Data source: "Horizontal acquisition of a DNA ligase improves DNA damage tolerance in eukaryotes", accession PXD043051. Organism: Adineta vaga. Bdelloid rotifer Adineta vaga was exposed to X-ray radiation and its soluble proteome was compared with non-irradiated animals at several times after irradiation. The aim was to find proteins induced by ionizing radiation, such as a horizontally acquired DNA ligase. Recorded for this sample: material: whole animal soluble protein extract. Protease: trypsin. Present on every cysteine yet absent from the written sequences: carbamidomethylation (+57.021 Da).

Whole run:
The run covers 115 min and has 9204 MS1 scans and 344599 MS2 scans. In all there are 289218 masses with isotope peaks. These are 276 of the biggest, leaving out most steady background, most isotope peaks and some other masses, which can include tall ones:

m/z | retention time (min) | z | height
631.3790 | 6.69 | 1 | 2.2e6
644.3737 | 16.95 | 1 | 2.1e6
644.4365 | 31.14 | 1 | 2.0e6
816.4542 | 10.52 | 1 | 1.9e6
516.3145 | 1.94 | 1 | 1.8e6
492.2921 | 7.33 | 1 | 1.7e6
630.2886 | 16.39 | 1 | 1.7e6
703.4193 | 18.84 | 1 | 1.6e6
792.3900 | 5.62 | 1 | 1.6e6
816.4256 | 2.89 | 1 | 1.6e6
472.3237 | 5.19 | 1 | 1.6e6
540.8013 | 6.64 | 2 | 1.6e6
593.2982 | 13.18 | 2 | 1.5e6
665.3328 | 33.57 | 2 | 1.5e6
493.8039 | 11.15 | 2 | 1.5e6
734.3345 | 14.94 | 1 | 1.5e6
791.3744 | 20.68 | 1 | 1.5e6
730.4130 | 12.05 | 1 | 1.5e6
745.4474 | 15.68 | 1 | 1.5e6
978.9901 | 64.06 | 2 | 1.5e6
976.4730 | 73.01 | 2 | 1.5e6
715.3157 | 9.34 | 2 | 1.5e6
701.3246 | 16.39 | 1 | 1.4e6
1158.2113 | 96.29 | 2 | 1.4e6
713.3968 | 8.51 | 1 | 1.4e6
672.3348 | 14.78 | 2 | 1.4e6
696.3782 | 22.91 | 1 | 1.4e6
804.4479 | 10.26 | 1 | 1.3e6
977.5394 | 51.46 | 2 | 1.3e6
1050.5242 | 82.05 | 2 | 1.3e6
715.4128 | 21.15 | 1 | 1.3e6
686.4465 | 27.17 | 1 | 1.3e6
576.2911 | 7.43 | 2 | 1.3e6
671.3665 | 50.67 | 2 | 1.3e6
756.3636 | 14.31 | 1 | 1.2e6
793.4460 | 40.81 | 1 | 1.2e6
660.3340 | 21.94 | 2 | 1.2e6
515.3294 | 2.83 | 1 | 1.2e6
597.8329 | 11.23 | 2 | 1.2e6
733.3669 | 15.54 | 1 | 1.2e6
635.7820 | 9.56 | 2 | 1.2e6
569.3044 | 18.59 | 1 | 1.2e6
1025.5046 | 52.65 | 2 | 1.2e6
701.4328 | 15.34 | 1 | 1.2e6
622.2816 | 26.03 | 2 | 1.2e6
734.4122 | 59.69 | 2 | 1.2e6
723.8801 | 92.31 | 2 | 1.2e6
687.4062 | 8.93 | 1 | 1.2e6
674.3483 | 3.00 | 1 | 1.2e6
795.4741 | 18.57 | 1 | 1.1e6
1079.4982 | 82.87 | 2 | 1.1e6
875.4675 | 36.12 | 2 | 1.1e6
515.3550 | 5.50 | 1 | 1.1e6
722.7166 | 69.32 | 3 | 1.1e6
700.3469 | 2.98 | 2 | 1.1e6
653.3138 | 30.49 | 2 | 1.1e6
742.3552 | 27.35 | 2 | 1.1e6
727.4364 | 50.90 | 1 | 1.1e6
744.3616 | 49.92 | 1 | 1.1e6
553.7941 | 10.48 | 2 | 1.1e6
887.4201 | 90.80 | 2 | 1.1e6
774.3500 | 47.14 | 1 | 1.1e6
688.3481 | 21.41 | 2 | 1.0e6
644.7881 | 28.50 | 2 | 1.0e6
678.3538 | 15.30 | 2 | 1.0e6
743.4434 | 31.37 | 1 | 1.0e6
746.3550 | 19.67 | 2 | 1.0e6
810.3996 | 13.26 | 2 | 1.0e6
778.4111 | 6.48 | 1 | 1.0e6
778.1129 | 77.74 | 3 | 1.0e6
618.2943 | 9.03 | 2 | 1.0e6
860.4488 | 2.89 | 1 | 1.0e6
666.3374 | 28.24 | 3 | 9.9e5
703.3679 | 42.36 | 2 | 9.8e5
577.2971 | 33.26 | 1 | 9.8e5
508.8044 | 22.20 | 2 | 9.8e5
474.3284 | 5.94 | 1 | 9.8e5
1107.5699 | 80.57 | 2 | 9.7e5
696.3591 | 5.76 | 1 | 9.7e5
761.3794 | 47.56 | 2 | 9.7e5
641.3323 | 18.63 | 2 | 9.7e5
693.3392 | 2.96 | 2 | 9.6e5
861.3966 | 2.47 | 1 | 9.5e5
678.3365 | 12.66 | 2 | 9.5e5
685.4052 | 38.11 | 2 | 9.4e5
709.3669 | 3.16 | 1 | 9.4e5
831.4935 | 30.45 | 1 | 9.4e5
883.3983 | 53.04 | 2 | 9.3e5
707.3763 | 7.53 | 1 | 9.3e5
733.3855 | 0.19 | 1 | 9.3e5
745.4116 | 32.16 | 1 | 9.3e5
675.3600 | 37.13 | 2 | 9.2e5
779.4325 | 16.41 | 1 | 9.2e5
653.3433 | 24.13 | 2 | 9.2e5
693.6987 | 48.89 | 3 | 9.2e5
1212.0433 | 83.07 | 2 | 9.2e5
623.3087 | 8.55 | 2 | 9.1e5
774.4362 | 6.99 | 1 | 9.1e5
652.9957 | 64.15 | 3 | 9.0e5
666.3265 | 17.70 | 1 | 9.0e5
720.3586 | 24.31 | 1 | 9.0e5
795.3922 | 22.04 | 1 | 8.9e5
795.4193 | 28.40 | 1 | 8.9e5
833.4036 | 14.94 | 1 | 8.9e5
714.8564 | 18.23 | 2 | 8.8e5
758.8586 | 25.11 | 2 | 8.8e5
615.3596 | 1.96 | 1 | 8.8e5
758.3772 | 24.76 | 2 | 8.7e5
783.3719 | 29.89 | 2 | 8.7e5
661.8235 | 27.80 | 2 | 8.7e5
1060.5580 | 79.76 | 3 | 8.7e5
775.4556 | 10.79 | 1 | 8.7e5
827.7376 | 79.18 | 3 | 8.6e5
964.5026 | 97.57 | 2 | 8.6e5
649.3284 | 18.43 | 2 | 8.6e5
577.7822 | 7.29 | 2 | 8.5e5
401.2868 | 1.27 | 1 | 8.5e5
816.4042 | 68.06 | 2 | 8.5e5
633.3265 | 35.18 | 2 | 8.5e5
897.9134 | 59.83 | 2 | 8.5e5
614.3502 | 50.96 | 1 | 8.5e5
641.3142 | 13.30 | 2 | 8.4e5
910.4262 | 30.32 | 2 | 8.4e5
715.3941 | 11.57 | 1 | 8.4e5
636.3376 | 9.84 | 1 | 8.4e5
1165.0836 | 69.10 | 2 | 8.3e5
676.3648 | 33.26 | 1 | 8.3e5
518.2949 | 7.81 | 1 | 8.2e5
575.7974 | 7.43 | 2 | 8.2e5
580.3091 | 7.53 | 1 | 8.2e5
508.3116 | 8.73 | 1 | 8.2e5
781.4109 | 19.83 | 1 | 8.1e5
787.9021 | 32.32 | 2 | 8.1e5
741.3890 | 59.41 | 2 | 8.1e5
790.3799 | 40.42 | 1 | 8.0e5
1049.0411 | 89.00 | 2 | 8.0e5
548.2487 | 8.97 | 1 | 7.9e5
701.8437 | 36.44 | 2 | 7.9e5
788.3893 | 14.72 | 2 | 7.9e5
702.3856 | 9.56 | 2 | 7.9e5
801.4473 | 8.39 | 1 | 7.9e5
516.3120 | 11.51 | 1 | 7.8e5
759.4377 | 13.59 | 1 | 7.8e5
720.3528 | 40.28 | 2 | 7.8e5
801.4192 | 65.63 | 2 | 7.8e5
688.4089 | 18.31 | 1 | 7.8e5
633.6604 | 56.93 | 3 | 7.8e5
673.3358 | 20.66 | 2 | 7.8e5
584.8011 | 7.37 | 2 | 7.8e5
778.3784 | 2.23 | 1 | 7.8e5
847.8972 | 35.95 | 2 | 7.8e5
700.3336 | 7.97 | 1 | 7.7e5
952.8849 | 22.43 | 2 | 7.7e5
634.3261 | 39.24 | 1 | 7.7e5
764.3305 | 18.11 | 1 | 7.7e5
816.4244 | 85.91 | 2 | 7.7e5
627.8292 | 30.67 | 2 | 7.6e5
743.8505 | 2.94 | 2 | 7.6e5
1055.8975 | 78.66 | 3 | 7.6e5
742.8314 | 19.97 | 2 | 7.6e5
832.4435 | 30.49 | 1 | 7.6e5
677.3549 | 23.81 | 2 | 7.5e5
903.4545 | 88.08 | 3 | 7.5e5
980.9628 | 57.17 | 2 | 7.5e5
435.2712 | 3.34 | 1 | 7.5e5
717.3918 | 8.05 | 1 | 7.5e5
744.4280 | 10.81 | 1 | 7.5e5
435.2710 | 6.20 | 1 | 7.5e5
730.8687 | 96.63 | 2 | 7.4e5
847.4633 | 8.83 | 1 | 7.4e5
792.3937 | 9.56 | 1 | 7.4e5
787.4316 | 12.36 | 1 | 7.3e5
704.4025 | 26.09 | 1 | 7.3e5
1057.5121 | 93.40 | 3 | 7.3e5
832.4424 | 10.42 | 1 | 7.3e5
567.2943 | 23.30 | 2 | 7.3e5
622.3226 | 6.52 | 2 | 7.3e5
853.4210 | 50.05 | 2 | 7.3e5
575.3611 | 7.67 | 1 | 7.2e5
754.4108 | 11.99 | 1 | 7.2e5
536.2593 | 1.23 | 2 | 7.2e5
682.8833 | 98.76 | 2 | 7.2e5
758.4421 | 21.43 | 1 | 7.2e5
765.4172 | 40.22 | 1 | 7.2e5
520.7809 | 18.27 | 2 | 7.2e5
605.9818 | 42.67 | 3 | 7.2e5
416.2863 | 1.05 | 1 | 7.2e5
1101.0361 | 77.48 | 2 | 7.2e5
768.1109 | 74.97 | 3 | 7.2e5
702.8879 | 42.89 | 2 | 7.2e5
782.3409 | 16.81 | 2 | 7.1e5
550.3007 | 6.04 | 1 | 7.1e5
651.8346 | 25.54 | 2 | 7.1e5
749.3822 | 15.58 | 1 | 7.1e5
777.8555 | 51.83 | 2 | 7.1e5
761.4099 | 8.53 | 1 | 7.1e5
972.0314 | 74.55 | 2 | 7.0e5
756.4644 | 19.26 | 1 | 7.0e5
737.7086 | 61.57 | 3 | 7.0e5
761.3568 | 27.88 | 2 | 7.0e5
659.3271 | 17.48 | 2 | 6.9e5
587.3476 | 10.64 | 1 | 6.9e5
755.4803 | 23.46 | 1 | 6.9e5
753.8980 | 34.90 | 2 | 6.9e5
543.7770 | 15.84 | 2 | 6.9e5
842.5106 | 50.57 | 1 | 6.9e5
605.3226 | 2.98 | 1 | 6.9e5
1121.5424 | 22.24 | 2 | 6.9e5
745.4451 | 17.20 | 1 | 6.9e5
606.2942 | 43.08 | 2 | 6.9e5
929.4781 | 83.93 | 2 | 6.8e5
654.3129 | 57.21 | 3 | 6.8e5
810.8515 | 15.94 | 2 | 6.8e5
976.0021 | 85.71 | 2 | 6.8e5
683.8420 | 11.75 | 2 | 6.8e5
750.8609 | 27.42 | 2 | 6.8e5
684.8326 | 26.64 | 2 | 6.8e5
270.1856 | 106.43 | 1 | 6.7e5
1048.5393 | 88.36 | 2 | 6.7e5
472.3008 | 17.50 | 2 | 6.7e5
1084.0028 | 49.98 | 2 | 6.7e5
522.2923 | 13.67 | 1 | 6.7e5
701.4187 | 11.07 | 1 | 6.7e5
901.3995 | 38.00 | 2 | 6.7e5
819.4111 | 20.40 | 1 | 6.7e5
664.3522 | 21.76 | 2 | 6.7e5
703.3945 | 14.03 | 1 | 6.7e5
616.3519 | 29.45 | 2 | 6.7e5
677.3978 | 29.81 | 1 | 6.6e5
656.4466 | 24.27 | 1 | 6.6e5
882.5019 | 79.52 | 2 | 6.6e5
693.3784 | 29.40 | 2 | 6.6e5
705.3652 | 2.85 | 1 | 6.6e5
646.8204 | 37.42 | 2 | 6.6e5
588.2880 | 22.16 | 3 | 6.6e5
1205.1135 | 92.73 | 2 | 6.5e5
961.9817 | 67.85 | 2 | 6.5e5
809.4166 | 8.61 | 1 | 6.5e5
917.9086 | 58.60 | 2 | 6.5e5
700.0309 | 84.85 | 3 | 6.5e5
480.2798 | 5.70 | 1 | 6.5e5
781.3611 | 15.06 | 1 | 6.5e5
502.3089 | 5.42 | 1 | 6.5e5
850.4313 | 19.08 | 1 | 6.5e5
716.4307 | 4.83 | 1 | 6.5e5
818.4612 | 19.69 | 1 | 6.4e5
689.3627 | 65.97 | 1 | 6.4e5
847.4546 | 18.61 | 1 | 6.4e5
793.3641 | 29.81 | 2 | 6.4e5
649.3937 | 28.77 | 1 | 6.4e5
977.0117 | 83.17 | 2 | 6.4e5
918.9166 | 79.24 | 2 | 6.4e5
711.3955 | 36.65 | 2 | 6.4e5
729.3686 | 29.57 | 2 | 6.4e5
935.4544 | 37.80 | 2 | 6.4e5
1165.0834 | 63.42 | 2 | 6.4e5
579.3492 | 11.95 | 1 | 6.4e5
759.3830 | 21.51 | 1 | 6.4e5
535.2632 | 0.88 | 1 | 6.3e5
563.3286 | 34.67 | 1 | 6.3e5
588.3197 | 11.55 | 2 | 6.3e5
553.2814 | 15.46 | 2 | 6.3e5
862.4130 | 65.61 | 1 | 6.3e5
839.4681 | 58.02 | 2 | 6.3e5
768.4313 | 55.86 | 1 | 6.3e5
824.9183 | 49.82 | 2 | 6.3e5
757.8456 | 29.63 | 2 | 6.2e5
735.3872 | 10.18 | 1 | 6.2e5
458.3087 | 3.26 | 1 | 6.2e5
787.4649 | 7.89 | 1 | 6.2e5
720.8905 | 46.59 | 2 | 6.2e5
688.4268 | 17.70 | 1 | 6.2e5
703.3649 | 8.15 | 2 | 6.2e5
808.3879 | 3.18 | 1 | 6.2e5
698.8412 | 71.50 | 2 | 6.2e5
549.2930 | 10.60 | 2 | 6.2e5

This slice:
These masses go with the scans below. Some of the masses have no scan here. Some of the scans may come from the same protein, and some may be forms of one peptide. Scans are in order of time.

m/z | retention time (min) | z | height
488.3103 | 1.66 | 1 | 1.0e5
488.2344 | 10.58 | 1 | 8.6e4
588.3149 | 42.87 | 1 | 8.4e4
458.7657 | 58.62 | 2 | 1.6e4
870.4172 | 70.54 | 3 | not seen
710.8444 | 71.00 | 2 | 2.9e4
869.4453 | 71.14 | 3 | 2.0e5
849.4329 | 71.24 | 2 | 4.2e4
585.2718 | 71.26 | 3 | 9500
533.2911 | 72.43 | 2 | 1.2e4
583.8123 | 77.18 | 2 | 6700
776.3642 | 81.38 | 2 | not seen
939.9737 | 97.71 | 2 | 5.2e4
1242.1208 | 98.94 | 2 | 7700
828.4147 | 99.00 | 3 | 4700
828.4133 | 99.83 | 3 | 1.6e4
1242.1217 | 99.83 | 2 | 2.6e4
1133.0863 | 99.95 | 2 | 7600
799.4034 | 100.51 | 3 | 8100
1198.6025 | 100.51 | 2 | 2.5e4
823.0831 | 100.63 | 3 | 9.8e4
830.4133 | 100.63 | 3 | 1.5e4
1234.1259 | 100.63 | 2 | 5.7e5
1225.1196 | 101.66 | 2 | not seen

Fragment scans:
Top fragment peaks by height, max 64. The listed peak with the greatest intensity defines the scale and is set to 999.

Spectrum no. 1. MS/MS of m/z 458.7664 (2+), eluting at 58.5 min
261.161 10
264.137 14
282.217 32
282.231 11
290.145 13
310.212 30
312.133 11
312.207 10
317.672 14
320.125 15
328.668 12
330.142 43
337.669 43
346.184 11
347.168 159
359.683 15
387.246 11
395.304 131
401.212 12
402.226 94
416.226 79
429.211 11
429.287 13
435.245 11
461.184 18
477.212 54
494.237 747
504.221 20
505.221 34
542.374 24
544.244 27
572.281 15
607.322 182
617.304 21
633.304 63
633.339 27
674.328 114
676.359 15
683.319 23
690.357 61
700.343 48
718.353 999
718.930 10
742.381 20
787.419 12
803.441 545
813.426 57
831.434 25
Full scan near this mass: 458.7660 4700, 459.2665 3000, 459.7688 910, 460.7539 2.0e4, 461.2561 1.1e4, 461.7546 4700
Shortlist:
* LLT(-18.01)LFGDR [0.90]
Assigned peaks:
261.161: LF internal
282.217: a3
290.145: y2
310.212: b3
320.125: FGD internal
330.142: y3-NH3
347.168: y3
402.226: y7^2
477.212: y4-NH3
494.237: y4
607.322: y5
690.357: y6
803.441: y7

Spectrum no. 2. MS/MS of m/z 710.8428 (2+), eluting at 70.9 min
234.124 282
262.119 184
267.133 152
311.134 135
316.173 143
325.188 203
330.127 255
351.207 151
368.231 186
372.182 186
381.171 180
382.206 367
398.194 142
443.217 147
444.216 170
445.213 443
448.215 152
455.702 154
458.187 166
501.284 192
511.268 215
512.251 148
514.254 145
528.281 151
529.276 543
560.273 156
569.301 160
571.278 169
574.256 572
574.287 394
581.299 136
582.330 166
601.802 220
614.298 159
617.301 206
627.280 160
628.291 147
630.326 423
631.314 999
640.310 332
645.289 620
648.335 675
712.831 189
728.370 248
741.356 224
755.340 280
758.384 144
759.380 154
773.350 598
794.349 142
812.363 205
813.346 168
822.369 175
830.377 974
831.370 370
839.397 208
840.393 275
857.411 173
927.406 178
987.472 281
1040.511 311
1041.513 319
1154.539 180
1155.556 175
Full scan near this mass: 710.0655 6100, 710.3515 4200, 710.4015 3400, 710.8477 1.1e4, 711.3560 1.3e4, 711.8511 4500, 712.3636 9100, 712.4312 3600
Shortlist:
* AMLEEAQGPINFT [0.99]
Assigned peaks:
234.124: NF-CO internal
262.119: NF internal
267.133: y2
316.173: b3
325.188: PIN internal
330.127: EEA internal
381.171: y3
382.206: GPIN internal
443.217: LEEA internal
445.213: b4
458.187: EEAQ internal
574.256: b5
574.287: y5-NH3
627.280: b6-H2O
630.326: y6-H2O
631.314: y6-NH3
645.289: b6
648.335: y6
755.340: b7-H2O
758.384: y7-H2O
759.380: y7-NH3
773.350: b7
812.363: b8-H2O
813.346: b8-NH3
830.377: b8
927.406: b9
1040.511: b10
1041.513: b10 13C
1154.539: b11

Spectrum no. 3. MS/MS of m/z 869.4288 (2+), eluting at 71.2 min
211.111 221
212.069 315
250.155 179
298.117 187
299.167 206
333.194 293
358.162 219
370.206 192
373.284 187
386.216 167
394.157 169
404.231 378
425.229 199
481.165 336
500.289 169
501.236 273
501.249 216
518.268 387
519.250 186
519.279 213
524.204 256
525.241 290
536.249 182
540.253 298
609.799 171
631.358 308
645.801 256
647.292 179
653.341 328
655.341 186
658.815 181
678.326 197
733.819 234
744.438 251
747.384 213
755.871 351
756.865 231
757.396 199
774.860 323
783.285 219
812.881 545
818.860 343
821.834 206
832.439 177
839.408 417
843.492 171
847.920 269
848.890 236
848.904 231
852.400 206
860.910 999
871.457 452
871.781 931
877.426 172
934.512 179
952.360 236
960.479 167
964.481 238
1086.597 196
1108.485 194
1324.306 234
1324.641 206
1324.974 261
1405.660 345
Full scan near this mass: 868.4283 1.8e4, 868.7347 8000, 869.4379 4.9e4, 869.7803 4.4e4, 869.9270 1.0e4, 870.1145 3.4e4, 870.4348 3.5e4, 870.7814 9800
Shortlist:
* LNGTDEENVILNAWK with a sodium ion in place of a proton (+21.982 Da) (unlocalised) [0.90]
Assigned peaks:
211.111: b2-NH3
333.194: y2
386.216: y3-H2O
404.231: y3
501.236: b5
501.249: y4-NH3
518.268: y4
631.358: y5
744.438: y6
755.871: y13^2
812.881: y14^2
860.910: prec-NH3^2
1086.597: y9
1405.660: b13

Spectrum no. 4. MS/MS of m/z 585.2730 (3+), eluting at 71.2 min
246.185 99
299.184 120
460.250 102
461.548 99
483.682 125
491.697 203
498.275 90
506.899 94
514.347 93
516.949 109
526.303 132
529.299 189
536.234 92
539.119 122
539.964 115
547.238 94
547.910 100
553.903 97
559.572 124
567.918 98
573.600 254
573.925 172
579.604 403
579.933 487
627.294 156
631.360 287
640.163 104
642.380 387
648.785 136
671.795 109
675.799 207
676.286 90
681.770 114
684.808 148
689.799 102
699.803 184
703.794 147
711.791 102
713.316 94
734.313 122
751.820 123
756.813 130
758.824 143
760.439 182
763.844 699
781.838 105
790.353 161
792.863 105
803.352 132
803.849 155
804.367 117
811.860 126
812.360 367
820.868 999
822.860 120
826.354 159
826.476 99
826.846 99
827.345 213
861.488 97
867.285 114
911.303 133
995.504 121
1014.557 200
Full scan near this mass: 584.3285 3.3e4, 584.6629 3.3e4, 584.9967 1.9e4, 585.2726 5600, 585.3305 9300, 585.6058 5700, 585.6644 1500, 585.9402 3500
Shortlist:
* LNGTDEENVILNAWK + a calcium ion in place of two protons (+37.947 Da) (site open) [0.30]
Assigned peaks:
579.604: prec-NH3^3
627.294: y10^2
631.360: y5
675.799: y11-H2O^2
684.808: y11^2
763.844: y13^2
811.860: y14-H2O^2
812.360: y14-NH3^2
820.868: y14^2
826.476: y7-NH3
911.303: b8

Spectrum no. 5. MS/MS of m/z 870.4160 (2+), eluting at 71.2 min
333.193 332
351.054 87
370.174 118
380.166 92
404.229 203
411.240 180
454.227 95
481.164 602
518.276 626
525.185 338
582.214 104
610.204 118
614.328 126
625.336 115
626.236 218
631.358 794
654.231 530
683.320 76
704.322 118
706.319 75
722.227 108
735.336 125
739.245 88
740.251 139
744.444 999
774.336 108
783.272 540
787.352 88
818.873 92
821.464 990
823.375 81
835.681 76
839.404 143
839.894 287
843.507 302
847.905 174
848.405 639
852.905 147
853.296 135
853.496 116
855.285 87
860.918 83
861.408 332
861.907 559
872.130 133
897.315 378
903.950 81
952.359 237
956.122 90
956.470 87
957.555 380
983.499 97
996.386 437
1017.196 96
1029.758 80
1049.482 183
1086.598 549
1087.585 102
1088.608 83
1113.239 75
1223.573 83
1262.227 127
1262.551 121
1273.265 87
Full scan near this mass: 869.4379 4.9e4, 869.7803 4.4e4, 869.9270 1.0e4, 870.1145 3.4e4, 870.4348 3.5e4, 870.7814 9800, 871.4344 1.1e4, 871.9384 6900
Relative to scan 3, this peptide measures about 1.97 Da heavier. Recurring here: that scan's y2, y3, y4, y5, y6 and y9.
Shortlist:
* LNGTDEENVILNAWK with an aluminium ion in place of three protons (+23.958 Da) (unlocalised) [0.90]
Assigned peaks:
333.193: y2
404.229: y3
518.276: y4
525.185: b5
614.328: y5-NH3
626.236: a6
631.358: y5
654.231: b6
744.444: y6
783.272: b7
843.507: y7
861.408: prec-H2O^2
861.907: prec-NH3^2
897.315: b8
957.555: y8
996.386: b9
1086.598: y9

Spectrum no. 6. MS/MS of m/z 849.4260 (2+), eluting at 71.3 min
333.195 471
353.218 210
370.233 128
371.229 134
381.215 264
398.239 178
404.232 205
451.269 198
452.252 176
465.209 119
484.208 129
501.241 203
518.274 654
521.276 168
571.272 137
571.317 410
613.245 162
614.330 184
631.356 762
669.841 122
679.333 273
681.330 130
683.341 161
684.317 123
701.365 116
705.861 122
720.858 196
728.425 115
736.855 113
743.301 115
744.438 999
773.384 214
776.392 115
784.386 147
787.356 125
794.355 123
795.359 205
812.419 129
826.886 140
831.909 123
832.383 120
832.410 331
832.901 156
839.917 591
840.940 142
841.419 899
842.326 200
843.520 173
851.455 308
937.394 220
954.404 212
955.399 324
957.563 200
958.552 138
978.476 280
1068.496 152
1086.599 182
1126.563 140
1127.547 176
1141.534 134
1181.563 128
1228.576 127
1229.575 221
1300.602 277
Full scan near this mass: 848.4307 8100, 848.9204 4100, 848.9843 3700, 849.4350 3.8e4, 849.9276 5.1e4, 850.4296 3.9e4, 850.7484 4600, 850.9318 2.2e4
Relative to scan 3, this peptide measures about 40.01 Da lighter. Recurring here: that scan's y2, y3, y4, y5, y6 and y9.
Shortlist:
* LNGT(-18.01)DEENVILNAWK [0.55]
* LNGTD(-18.01)EENVILNAWK [0.30]
Same sequence; the site is what is uncertain.
Assigned peaks under the best match:
333.195: y2
404.232: y3
465.209: b5-H2O
501.241: y4-NH3
518.274: y4
614.330: y5-NH3
631.356: y5
744.438: y6
784.386: y14-NH3^2
843.520: y7
937.394: b9-NH3
954.404: b9
957.563: y8
1086.599: y9

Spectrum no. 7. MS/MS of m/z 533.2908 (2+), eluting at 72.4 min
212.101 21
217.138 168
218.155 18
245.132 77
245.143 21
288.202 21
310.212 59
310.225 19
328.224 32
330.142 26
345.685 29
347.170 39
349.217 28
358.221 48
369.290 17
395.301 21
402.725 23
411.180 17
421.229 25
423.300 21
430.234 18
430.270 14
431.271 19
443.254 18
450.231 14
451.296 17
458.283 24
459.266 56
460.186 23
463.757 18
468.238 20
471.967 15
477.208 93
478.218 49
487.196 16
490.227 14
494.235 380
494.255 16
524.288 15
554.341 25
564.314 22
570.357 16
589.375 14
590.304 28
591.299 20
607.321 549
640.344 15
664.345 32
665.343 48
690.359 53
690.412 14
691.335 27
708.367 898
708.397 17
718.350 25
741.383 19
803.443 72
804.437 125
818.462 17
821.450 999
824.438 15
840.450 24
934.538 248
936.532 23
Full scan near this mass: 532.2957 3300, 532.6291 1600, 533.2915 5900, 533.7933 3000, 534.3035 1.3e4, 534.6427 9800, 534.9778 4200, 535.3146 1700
Relative to scan 1, this peptide measures about 149.05 Da heavier. Shared peaks include that scan's y3, y4 and y5. Moved by the same mass: scan 1's b3 to 459.266 (b4 here).
Shortlist:
* MLLTLFGDR [0.99]
Assigned peaks:
217.138: a2
245.132: b2
310.212: LLT-H2O internal
328.224: LLT internal
330.142: y3-NH3
345.685: y6-H2O^2
347.170: y3
358.221: b3
431.271: a4
459.266: b4
477.208: y4-NH3
494.235: y4
524.288: prec-H2O^2
554.341: b5-H2O
590.304: y5-NH3
607.321: y5
690.359: y6-H2O
691.335: y6-NH3
708.367: y6
803.443: y7-H2O
804.437: y7-NH3
821.450: y7
934.538: y8

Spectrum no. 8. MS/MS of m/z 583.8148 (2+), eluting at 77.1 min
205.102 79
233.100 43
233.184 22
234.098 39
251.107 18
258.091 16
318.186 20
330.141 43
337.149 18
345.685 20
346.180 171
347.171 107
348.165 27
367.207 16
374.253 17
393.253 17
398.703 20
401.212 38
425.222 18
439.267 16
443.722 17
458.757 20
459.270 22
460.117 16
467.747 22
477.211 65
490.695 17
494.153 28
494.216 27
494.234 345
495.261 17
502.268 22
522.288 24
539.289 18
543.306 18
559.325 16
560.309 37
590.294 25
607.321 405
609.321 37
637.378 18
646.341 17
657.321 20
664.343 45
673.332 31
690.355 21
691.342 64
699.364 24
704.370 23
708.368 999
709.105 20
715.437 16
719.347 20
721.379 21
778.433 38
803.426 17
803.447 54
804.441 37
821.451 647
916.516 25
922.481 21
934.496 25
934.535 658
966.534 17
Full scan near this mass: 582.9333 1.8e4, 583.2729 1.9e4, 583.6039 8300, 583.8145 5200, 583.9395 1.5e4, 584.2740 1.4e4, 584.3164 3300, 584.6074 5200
Relative to scan 7, the neutral mass is about 101.05 Da heavier. The peaks in common include scan 7's y3, y4, y5, y6, y7 and y8. Shifted by that mass: that scan's b2 to 346.180 (b3 here), b3 to 459.270 (b4 here), b4 to 560.309 (b5 here).
Shortlist:
* TMLLTLFGDR [0.99]
Assigned peaks:
205.102: a2
318.186: a3
330.141: y3-NH3
345.685: y6-H2O^2
346.180: b3
347.171: y3
459.270: b4
477.211: y4-NH3
494.234: y4
560.309: b5
590.294: y5-NH3
607.321: y5
690.355: y6-H2O
691.342: y6-NH3
708.368: y6
803.447: y7-H2O
821.451: y7
916.516: y8-H2O
934.535: y8

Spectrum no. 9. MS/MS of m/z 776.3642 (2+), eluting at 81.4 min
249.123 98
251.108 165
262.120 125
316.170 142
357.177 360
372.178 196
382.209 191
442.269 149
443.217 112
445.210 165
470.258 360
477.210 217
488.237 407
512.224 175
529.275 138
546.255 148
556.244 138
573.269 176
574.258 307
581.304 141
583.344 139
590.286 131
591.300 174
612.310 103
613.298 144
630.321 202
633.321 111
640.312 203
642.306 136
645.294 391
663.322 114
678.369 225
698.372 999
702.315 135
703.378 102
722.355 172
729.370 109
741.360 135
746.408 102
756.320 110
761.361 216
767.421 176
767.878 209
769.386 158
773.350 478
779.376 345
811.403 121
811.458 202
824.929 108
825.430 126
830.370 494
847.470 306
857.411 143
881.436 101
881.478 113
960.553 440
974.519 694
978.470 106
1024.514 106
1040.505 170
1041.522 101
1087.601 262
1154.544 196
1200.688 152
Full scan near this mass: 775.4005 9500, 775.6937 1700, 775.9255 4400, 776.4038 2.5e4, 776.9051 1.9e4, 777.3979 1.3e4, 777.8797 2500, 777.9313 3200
Compared with scan 2, the neutral mass is about 131.04 Da heavier. The peaks in common include that scan's b3, b4, b5, b6, b7, b8, b10 and b11. Shifted by that mass: that scan's y3 to 512.224 (y4 here), y6 to 779.376 (y7 here).
Shortlist:
* AMLEEAQGPINFTM [0.99]
Assigned peaks:
251.108: y2
316.170: b3
372.178: LEE internal
382.209: GPIN internal
443.217: LEEA internal
445.210: b4
512.224: y4
556.244: b5-H2O
574.258: b5
645.294: b6
722.355: y6
756.320: b7-NH3
761.361: y7-H2O
773.350: b7
779.376: y7
830.370: b8
978.470: y9
1040.505: b10
1154.544: b11

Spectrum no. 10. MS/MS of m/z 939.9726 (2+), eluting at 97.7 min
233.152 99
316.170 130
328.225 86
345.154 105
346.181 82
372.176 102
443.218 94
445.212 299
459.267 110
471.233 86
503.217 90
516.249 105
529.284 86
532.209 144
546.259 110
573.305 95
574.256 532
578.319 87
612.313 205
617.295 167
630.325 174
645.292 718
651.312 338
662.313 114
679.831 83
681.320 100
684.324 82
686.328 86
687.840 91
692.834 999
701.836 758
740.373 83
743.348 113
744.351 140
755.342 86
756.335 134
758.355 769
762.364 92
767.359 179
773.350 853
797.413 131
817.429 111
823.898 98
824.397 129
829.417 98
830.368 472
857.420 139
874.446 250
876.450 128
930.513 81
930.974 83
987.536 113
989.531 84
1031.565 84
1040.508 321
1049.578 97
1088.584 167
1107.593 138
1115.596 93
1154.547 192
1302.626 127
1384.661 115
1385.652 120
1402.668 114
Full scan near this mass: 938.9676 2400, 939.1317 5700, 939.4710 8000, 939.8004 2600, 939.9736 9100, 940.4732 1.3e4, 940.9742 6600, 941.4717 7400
Relative to scan 9, this peptide measures about 327.22 Da heavier. The peaks in common include that scan's b3, b4, b5, b6, b7, b8, b10 and b11. Moved by the same mass: scan 9's y2 to 578.319 (y5 here), y6 to 1049.578 (y9 here).
Shortlist:
* AMLEEAQGPINFTMLLT [0.99]
Assigned peaks:
233.152: y2
316.170: b3
328.225: y3-H2O
346.181: TML internal
372.176: LEE internal
445.212: b4
459.267: y4-H2O
503.217: MLEE internal
546.259: a5
573.305: PINFT internal
574.256: b5
578.319: y5
617.295: a6
645.292: b6
755.342: b7-H2O
756.335: b7-NH3
773.350: b7
830.368: b8
930.974: prec-H2O^2
1031.565: y9-H2O
1040.508: b10
1049.578: y9
1088.584: y10-H2O
1154.547: b11
1384.661: b13-H2O
1385.652: b13-NH3
1402.668: b13

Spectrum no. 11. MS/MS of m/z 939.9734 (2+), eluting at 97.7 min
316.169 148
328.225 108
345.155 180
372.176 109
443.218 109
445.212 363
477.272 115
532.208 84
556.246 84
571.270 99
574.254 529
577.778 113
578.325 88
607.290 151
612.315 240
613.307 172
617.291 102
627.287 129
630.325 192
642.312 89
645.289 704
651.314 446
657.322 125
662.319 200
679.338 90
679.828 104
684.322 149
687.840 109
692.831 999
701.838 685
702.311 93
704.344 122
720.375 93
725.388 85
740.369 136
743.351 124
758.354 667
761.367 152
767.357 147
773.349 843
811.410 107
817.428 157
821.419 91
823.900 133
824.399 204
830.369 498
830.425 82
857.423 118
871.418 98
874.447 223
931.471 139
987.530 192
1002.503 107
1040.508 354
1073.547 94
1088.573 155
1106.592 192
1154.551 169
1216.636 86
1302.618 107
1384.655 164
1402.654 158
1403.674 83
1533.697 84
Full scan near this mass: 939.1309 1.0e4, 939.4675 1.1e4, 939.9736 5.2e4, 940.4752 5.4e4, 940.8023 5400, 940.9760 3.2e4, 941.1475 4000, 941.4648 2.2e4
Same precursor as scan 10 and at about the same time. Shared peaks include scan 10's b5, b6, b7, b8, b10, b11, b13 and y5.
Shortlist:
* AMLEEAQGPINFTMLLT [0.99]
Assigned peaks:
316.169: b3
328.225: y3-H2O
372.176: LEE internal
445.212: b4
477.272: y4
556.246: b5-H2O
574.254: b5
578.325: y5
617.291: a6
627.287: b6-H2O
645.289: b6
704.344: PINFTM internal
725.388: y6
773.349: b7
821.419: y7-H2O
830.369: b8
931.471: prec-NH3^2
1040.508: b10
1088.573: y10-H2O
1106.592: y10
1154.551: b11
1216.636: y11-H2O
1384.655: b13-H2O
1402.654: b13
1533.697: b14

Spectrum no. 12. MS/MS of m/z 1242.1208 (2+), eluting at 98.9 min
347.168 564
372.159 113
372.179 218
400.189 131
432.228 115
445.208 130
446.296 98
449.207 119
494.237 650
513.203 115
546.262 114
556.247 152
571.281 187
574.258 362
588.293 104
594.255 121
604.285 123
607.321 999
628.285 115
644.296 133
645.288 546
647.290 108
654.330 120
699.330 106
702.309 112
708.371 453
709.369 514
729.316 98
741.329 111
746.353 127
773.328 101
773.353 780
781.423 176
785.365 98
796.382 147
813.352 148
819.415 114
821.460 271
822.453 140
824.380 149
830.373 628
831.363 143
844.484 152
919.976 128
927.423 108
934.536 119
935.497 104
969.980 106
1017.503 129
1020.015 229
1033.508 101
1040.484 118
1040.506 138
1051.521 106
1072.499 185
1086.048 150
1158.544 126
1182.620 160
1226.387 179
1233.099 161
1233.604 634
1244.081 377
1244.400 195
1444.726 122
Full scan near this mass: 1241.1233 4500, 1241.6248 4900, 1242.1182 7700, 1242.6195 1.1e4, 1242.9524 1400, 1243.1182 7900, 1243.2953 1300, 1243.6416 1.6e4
Against scan 11, this peptide measures about 604.29 Da heavier. The peaks in common include scan 11's b4, b5, b6, b7, b8 and b10. Shifted by that mass: scan 11's y5 to 1182.620 (y10 here).
Shortlist:
* AMLEEAQGPINFTM(+15.99)LLTLFGDR [0.99]
Assigned peaks:
347.168: y3
372.179: LEE internal
445.208: b4
494.237: y4
546.262: a5
556.247: b5-H2O
574.258: b5
607.321: y5
645.288: b6
708.371: y6
773.353: b7
813.352: b8-NH3
821.460: y7
830.373: b8
919.976: y16^2
927.423: b9
934.536: y8
1020.015: y18^2
1040.506: b10
1182.620: y10
1233.099: prec-H2O^2
1233.604: prec-NH3^2

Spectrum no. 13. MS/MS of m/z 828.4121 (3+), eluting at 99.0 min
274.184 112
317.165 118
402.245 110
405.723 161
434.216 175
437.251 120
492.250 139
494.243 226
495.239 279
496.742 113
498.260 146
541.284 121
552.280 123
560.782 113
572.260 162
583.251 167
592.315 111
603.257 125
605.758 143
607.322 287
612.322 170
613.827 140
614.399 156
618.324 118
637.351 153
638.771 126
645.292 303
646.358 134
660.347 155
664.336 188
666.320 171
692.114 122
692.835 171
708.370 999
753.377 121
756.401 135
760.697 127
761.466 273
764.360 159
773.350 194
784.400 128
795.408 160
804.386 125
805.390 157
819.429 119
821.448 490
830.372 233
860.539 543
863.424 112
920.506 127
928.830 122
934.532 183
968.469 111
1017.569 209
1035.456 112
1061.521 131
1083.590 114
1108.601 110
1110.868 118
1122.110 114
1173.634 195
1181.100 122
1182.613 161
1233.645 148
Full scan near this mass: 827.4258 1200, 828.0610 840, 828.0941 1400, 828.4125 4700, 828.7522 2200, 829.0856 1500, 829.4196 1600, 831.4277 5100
The same neutral mass as scan 12, in a different charge state and at about the same time. The peaks in common include scan 12's b7, b8, y4, y5, y6, y7, y8 and y10.
Shortlist:
* AMLEEAQGPINFTM(+15.99)LLTLFGDR [0.90]
Assigned peaks:
494.243: y4
541.284: y9^2
607.322: y5
645.292: b6
708.370: y6
773.350: b7
821.448: y7
830.372: b8
934.532: y8
1017.569: y9-CH4SO
1182.613: y10

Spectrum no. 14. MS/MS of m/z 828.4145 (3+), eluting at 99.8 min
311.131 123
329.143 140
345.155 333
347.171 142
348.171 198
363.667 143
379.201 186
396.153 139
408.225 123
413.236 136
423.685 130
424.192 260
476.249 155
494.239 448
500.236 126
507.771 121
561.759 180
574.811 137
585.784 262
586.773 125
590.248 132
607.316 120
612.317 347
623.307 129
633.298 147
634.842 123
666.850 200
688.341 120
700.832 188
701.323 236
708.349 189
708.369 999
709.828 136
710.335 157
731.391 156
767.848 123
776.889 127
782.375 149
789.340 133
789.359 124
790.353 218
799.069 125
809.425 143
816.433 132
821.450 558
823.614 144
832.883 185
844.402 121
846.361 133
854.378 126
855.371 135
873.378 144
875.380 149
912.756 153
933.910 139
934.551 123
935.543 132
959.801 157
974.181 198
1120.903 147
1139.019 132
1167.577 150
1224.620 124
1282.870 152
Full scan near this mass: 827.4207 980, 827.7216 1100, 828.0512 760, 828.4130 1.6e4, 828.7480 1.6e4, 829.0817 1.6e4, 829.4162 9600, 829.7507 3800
The same neutral mass as scan 12, at another charge. A modification may sit on another residue here, which would move the fragments between the two sites. The peaks in common include that scan's y3, y4, y5, y6, y7 and y8.
Shortlist:
* AM(+15.99)LEEAQGPINFTMLLTLFGDR [0.90]
Assigned peaks:
329.143: EAQ internal
347.171: y3
476.249: INFT internal
494.239: y4
574.811: y10-H2O^2
590.248: b5
607.316: y5
708.369: y6
789.340: b7
821.450: y7
846.361: b8
934.551: y8

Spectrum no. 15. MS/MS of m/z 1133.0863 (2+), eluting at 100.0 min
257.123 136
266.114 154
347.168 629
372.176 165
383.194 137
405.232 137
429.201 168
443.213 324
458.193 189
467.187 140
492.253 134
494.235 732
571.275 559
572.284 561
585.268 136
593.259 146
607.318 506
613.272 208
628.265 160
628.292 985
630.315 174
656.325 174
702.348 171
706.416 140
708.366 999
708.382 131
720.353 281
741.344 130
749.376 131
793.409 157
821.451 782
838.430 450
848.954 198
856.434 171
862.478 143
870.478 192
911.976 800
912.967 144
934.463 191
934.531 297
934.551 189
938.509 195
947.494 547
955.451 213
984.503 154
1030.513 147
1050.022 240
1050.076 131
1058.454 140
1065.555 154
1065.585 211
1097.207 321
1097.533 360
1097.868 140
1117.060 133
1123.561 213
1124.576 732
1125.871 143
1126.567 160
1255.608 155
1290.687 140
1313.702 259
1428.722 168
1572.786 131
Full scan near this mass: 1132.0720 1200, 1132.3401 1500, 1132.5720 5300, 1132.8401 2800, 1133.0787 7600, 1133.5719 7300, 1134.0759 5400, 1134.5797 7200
Relative to scan 8, the neutral mass is about 1098.54 Da heavier. Shared peaks include scan 8's y3, y4, y5, y6, y7 and y8.
Shortlist:
* LEEAQGPINFTMLLTLFGDR [0.99]
Assigned peaks:
257.123: AQG internal
347.168: y3
372.176: b3
443.213: b4
494.235: y4
571.275: b5
607.318: y5
628.292: b6
708.366: y6
821.451: y7
838.430: b8
911.976: y16^2
934.463: b9-H2O
934.531: y8
947.494: y17^2
1065.585: y9
1124.576: prec-NH3^2
1313.702: y11

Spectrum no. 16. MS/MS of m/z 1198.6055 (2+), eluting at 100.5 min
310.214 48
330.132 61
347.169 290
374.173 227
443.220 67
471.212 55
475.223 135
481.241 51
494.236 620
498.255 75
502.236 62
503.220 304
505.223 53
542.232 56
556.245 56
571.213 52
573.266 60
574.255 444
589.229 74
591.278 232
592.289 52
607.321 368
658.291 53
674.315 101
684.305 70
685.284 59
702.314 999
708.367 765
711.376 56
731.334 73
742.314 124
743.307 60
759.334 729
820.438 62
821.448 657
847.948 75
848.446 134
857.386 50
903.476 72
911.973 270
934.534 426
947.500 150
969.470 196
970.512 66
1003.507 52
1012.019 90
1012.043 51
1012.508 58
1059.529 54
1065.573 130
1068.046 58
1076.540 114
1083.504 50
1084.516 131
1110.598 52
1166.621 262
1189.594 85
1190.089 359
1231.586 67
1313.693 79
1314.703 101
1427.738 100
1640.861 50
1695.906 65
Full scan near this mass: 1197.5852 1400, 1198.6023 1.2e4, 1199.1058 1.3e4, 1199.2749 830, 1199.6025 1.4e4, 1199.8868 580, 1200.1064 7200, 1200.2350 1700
Against scan 15, this peptide measures about 131.04 Da heavier. The peaks in common include that scan's y5, y6, y7, y8, y9, y11, y16^2 and y17^2. Shifted by that mass: that scan's b3 to 503.220 (b4 here), b4 to 574.255 (b5 here), b5 to 702.314 (b6 here), b6 to 759.334 (b7 here), b8 to 969.470 (b9 here).
Shortlist:
* MLEEAQGPINFTMLLTLFGDR [0.99]
Assigned peaks:
330.132: EEA internal
347.169: y3
374.173: b3
475.223: a4
494.236: y4
503.220: b4
556.245: b5-H2O
574.255: b5
607.321: y5
674.315: a6
684.305: b6-H2O
685.284: b6-NH3
702.314: b6
708.367: y6
731.334: a7
742.314: b7-NH3
759.334: b7
821.448: y7
847.948: y15^2
848.446: y15^2 13C
903.476: y16-NH3^2
911.973: y16^2
934.534: y8
947.500: y17^2
969.470: b9
1003.507: y18-NH3^2
1012.019: y18^2
1065.573: y9
1076.540: y19^2
1083.504: b10
1166.621: y10
1189.594: prec-H2O^2
1190.089: prec-NH3^2
1313.693: y11
1314.703: y11 13C
1427.738: y12

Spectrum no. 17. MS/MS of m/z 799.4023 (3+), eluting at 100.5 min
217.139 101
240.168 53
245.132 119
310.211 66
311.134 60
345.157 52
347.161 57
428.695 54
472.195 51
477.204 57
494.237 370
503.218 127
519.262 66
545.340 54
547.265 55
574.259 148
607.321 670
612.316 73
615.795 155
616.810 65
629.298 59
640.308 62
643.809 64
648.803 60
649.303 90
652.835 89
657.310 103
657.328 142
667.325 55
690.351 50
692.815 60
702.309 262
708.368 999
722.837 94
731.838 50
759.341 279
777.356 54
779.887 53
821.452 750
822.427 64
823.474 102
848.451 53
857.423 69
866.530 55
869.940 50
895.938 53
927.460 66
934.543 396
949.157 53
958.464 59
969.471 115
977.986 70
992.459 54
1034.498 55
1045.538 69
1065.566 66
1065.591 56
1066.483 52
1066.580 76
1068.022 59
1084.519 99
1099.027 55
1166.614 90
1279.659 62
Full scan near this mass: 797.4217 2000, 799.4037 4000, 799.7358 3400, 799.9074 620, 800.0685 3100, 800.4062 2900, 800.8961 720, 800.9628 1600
The same neutral mass as scan 16, at another charge and at about the same time. Recurring here: scan 16's y3, y4, y5, y6, y7, y8, y9 and y10.
Shortlist:
* MLEEAQGPINFTMLLTLFGDR [0.99]
Assigned peaks:
217.139: a2
245.132: b2
347.161: y3
477.204: y4-NH3
494.237: y4
503.218: b4
574.259: b5
607.321: y5
690.351: y6-H2O
702.309: b6
708.368: y6
759.341: b7
821.452: y7
934.543: y8
969.471: b9
1065.566: y9
1066.483: b10-NH3
1068.022: y19-NH3^2
1166.614: y10

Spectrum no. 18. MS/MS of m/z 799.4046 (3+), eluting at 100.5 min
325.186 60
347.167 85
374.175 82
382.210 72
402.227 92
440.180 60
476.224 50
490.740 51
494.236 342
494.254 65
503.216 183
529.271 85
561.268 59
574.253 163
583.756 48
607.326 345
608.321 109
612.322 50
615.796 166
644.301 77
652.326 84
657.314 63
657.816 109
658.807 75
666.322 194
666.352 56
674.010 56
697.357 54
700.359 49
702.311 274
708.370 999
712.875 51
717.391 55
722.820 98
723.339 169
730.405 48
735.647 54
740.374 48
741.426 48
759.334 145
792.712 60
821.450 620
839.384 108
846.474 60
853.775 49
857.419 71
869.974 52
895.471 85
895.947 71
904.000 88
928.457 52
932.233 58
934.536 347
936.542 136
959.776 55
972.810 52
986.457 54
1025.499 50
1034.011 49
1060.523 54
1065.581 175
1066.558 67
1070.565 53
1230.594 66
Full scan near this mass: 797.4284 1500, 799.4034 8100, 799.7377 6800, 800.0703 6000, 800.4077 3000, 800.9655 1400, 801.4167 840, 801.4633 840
The same neutral mass as scan 16, in a different charge state and at about the same time. Shared peaks include scan 16's b7, y3, y4, y5, y6, y7, y8 and y9.
Shortlist:
* MLEEAQGPINFTMLLTLFGDR [0.99]
Assigned peaks:
325.186: PIN internal
347.167: y3
374.175: b3
382.210: GPIN internal
402.227: y7-H2O^2
476.224: y4-H2O
494.236: y4
503.216: b4
574.253: b5
607.326: y5
702.311: b6
708.370: y6
759.334: b7
821.450: y7
934.536: y8
1065.581: y9
1230.594: b11

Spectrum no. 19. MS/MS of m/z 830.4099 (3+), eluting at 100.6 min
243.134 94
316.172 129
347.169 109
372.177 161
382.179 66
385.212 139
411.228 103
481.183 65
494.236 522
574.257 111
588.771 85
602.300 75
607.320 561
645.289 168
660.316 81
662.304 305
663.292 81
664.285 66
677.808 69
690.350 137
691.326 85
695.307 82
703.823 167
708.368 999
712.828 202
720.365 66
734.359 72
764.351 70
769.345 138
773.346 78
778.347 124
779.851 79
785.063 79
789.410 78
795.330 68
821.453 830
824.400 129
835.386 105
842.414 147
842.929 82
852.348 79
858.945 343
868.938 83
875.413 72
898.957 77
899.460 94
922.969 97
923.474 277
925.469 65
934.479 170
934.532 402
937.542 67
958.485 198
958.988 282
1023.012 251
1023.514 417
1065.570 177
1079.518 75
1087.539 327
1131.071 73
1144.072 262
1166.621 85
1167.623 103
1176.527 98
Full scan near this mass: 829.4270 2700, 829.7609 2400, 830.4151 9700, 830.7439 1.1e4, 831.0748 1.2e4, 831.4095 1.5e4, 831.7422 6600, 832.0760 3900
Shortlist: no peptide assigned

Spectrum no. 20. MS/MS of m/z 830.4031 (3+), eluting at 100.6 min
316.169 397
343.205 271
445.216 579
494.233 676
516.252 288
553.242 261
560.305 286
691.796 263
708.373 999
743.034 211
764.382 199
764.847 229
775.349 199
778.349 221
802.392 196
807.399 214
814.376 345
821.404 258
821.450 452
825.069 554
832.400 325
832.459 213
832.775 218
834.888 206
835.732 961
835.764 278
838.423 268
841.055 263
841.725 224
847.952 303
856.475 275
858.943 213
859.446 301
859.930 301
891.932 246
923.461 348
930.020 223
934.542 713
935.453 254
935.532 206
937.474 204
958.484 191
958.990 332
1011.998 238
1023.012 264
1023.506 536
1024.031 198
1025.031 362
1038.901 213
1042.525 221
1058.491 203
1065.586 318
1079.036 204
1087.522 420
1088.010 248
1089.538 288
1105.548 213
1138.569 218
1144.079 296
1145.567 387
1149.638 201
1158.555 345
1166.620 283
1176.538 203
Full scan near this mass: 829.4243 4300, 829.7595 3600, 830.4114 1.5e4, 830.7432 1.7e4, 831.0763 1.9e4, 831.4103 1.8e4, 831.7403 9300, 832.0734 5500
Relative to scan 12, the neutral mass is about 5.96 Da heavier. The peaks in common include that scan's b4, y4, y6, y7 and y8. Moved by the same mass, divided by the ion's charge: scan 12's y18^2 to 1023.012.
Shortlist:
* AMLEEAQGPINFTMLLTLFGDR, carrying a sodium ion in place of a proton (+21.982 Da) at an undetermined site [0.90]
Assigned peaks:
316.169: b3
445.216: b4
494.233: y4
708.373: y6
821.450: y7
847.952: y15^2
934.542: y8
1023.012: y18^2
1023.506: y18^2 13C
1065.586: y9
1079.036: y19-NH3^2
1087.522: y19^2
1144.079: y20^2
1166.620: y10
1176.538: b11

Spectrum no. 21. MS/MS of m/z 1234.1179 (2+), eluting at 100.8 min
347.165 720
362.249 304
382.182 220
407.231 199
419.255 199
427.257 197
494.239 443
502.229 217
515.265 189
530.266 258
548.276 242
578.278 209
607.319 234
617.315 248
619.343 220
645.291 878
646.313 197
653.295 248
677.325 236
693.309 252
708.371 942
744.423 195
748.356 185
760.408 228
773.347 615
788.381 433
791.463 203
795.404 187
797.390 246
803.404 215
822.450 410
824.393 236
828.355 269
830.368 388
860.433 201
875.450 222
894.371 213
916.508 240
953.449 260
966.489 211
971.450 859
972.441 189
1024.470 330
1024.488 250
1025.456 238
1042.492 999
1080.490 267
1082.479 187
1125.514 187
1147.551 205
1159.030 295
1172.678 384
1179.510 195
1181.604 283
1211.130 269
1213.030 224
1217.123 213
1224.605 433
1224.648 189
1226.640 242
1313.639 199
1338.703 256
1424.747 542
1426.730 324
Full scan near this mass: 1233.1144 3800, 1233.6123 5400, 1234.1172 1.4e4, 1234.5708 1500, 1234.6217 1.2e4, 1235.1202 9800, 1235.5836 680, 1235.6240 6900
Compared with scan 13, the neutral mass is about 15.99 Da lighter. Shared peaks include scan 13's b6, b7, b8, y4, y5 and y6.
Shortlist:
* AMLEEAQGPINFTMLLTLFGDR [0.90]
Assigned peaks:
347.165: y3
494.239: y4
607.319: y5
645.291: b6
708.371: y6
773.347: b7
830.368: b8
916.508: y8-H2O

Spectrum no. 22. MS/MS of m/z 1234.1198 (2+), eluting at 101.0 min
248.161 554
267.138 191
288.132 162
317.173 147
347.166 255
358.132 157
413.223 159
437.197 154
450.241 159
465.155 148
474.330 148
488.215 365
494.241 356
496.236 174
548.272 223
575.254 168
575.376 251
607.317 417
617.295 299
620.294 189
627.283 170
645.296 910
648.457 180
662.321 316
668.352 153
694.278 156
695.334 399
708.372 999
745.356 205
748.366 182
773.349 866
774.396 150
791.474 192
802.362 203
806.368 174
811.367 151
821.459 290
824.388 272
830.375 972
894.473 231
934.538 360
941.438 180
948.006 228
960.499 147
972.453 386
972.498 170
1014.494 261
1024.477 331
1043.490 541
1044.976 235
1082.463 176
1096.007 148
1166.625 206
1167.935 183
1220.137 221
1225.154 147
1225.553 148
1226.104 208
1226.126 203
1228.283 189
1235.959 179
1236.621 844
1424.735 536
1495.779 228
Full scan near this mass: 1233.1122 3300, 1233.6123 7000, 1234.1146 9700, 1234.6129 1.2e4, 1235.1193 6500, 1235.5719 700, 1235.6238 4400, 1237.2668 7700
Same precursor as scan 21 and at about the same time. The peaks in common include scan 21's b6, b7, b8, y3, y4, y5 and y6.
Shortlist:
* AMLEEAQGPINFTMLLTLFGDR [0.90]
Assigned peaks:
347.166: y3
494.241: y4
607.317: y5
617.295: a6
627.283: b6-H2O
645.296: b6
708.372: y6
745.356: a7
773.349: b7
821.459: y7
830.375: b8
934.538: y8
1166.625: y10

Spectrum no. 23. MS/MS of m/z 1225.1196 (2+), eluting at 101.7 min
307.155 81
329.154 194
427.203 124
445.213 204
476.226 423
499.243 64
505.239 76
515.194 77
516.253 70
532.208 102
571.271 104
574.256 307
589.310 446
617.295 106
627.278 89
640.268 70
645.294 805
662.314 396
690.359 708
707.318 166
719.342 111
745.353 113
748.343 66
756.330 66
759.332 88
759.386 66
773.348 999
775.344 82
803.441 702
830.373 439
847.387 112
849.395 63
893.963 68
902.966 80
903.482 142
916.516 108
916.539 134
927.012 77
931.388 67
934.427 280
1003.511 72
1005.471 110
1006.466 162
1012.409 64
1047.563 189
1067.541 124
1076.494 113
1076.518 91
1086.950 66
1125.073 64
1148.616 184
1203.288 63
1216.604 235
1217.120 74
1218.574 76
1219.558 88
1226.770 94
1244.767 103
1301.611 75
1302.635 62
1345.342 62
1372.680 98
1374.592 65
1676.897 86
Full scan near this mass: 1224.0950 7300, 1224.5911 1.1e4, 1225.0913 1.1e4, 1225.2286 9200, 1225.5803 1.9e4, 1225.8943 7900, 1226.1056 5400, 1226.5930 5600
Compared with scan 21, the neutral mass is about 18.00 Da lighter. Shared peaks include that scan's b6, b7 and b8. Shifted by that mass: that scan's y5 to 589.310, y6 to 690.359.
Shortlist:
* AMLEEAQGPINFTMLLTLFGD(-18.01)R [0.85]
Assigned peaks:
329.154: y3
427.203: b4-H2O
445.213: b4
476.226: y4
574.256: b5
589.310: y5
617.295: a6
627.278: b6-H2O
645.294: b6
690.359: y6
745.353: a7
756.330: b7-NH3
773.348: b7
803.441: y7
830.373: b8
893.963: y16-H2O^2
902.966: y16^2
916.516: y8
1047.563: y9
1067.541: y19^2
1148.616: y10
1216.604: prec-NH3^2
1301.611: b12
1676.897: y15

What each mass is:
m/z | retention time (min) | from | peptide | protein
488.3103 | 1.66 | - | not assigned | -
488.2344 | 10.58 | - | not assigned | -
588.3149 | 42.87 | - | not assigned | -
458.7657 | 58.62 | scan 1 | LLT(-18.01)LFGDR | EF-hand domain-containing protein (A0A814N1D9)
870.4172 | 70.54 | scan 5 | LNGTDEENVILNAWK plus an aluminium ion in place of three protons (+23.958 Da), site not determined | EF-hand domain-containing protein (A0A814N1D9)
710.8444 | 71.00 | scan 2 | AMLEEAQGPINFT | EF-hand domain-containing protein (A0A814N1D9)
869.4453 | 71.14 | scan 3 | LNGTDEENVILNAWK and a sodium ion in place of a proton (+21.982 Da), position not fixed by the fragments | EF-hand domain-containing protein (A0A814N1D9)
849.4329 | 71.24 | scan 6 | LNGT(-18.01)DEENVILNAWK (uncertain) | EF-hand domain-containing protein (A0A814N1D9), if the peptide is right
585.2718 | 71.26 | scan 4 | LNGTDEENVILNAWK with a calcium ion in place of two protons (+37.947 Da) (unlocalised) (only a guess) | EF-hand domain-containing protein (A0A814N1D9), if the peptide is right
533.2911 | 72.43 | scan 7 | MLLTLFGDR | EF-hand domain-containing protein (A0A814N1D9)
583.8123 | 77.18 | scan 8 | TMLLTLFGDR | EF-hand domain-containing protein (A0A814N1D9)
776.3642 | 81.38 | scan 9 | AMLEEAQGPINFTM | EF-hand domain-containing protein (A0A814N1D9)
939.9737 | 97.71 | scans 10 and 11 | AMLEEAQGPINFTMLLT | EF-hand domain-containing protein (A0A814N1D9)
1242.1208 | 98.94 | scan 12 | AMLEEAQGPINFTM(+15.99)LLTLFGDR | EF-hand domain-containing protein (A0A814N1D9)
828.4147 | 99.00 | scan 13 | AMLEEAQGPINFTM(+15.99)LLTLFGDR | EF-hand domain-containing protein (A0A814N1D9)
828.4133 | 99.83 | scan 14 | AM(+15.99)LEEAQGPINFTMLLTLFGDR | EF-hand domain-containing protein (A0A814N1D9)
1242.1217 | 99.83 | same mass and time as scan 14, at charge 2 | AM(+15.99)LEEAQGPINFTMLLTLFGDR | EF-hand domain-containing protein (A0A814N1D9)
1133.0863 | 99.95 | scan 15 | LEEAQGPINFTMLLTLFGDR | EF-hand domain-containing protein (A0A814N1D9)
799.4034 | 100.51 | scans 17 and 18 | MLEEAQGPINFTMLLTLFGDR | EF-hand domain-containing protein (A0A814N1D9)
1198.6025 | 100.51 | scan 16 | MLEEAQGPINFTMLLTLFGDR | EF-hand domain-containing protein (A0A814N1D9)
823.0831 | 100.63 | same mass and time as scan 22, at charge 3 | AMLEEAQGPINFTMLLTLFGDR | EF-hand domain-containing protein (A0A814N1D9)
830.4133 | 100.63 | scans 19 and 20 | AMLEEAQGPINFTMLLTLFGDR with a sodium ion in place of a proton (+21.982 Da); the site is not settled | EF-hand domain-containing protein (A0A814N1D9)
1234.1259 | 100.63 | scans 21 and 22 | AMLEEAQGPINFTMLLTLFGDR | EF-hand domain-containing protein (A0A814N1D9)
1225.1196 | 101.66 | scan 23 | AMLEEAQGPINFTMLLTLFGD(-18.01)R | EF-hand domain-containing protein (A0A814N1D9)

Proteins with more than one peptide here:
- Scans 1, 2, 3, 5, 7, 8, 9, 10, 11, 12, 13, 14, 15, 16, 17, 18, 20, 21, 22 and 23: 10 peptides of EF-hand domain-containing protein (BJG266_LOCUS18915, A0A814N1D9, Adineta steineri). These scans cover residues 67-103 of its 168 residues. Scans 4 and 6 may belong here too.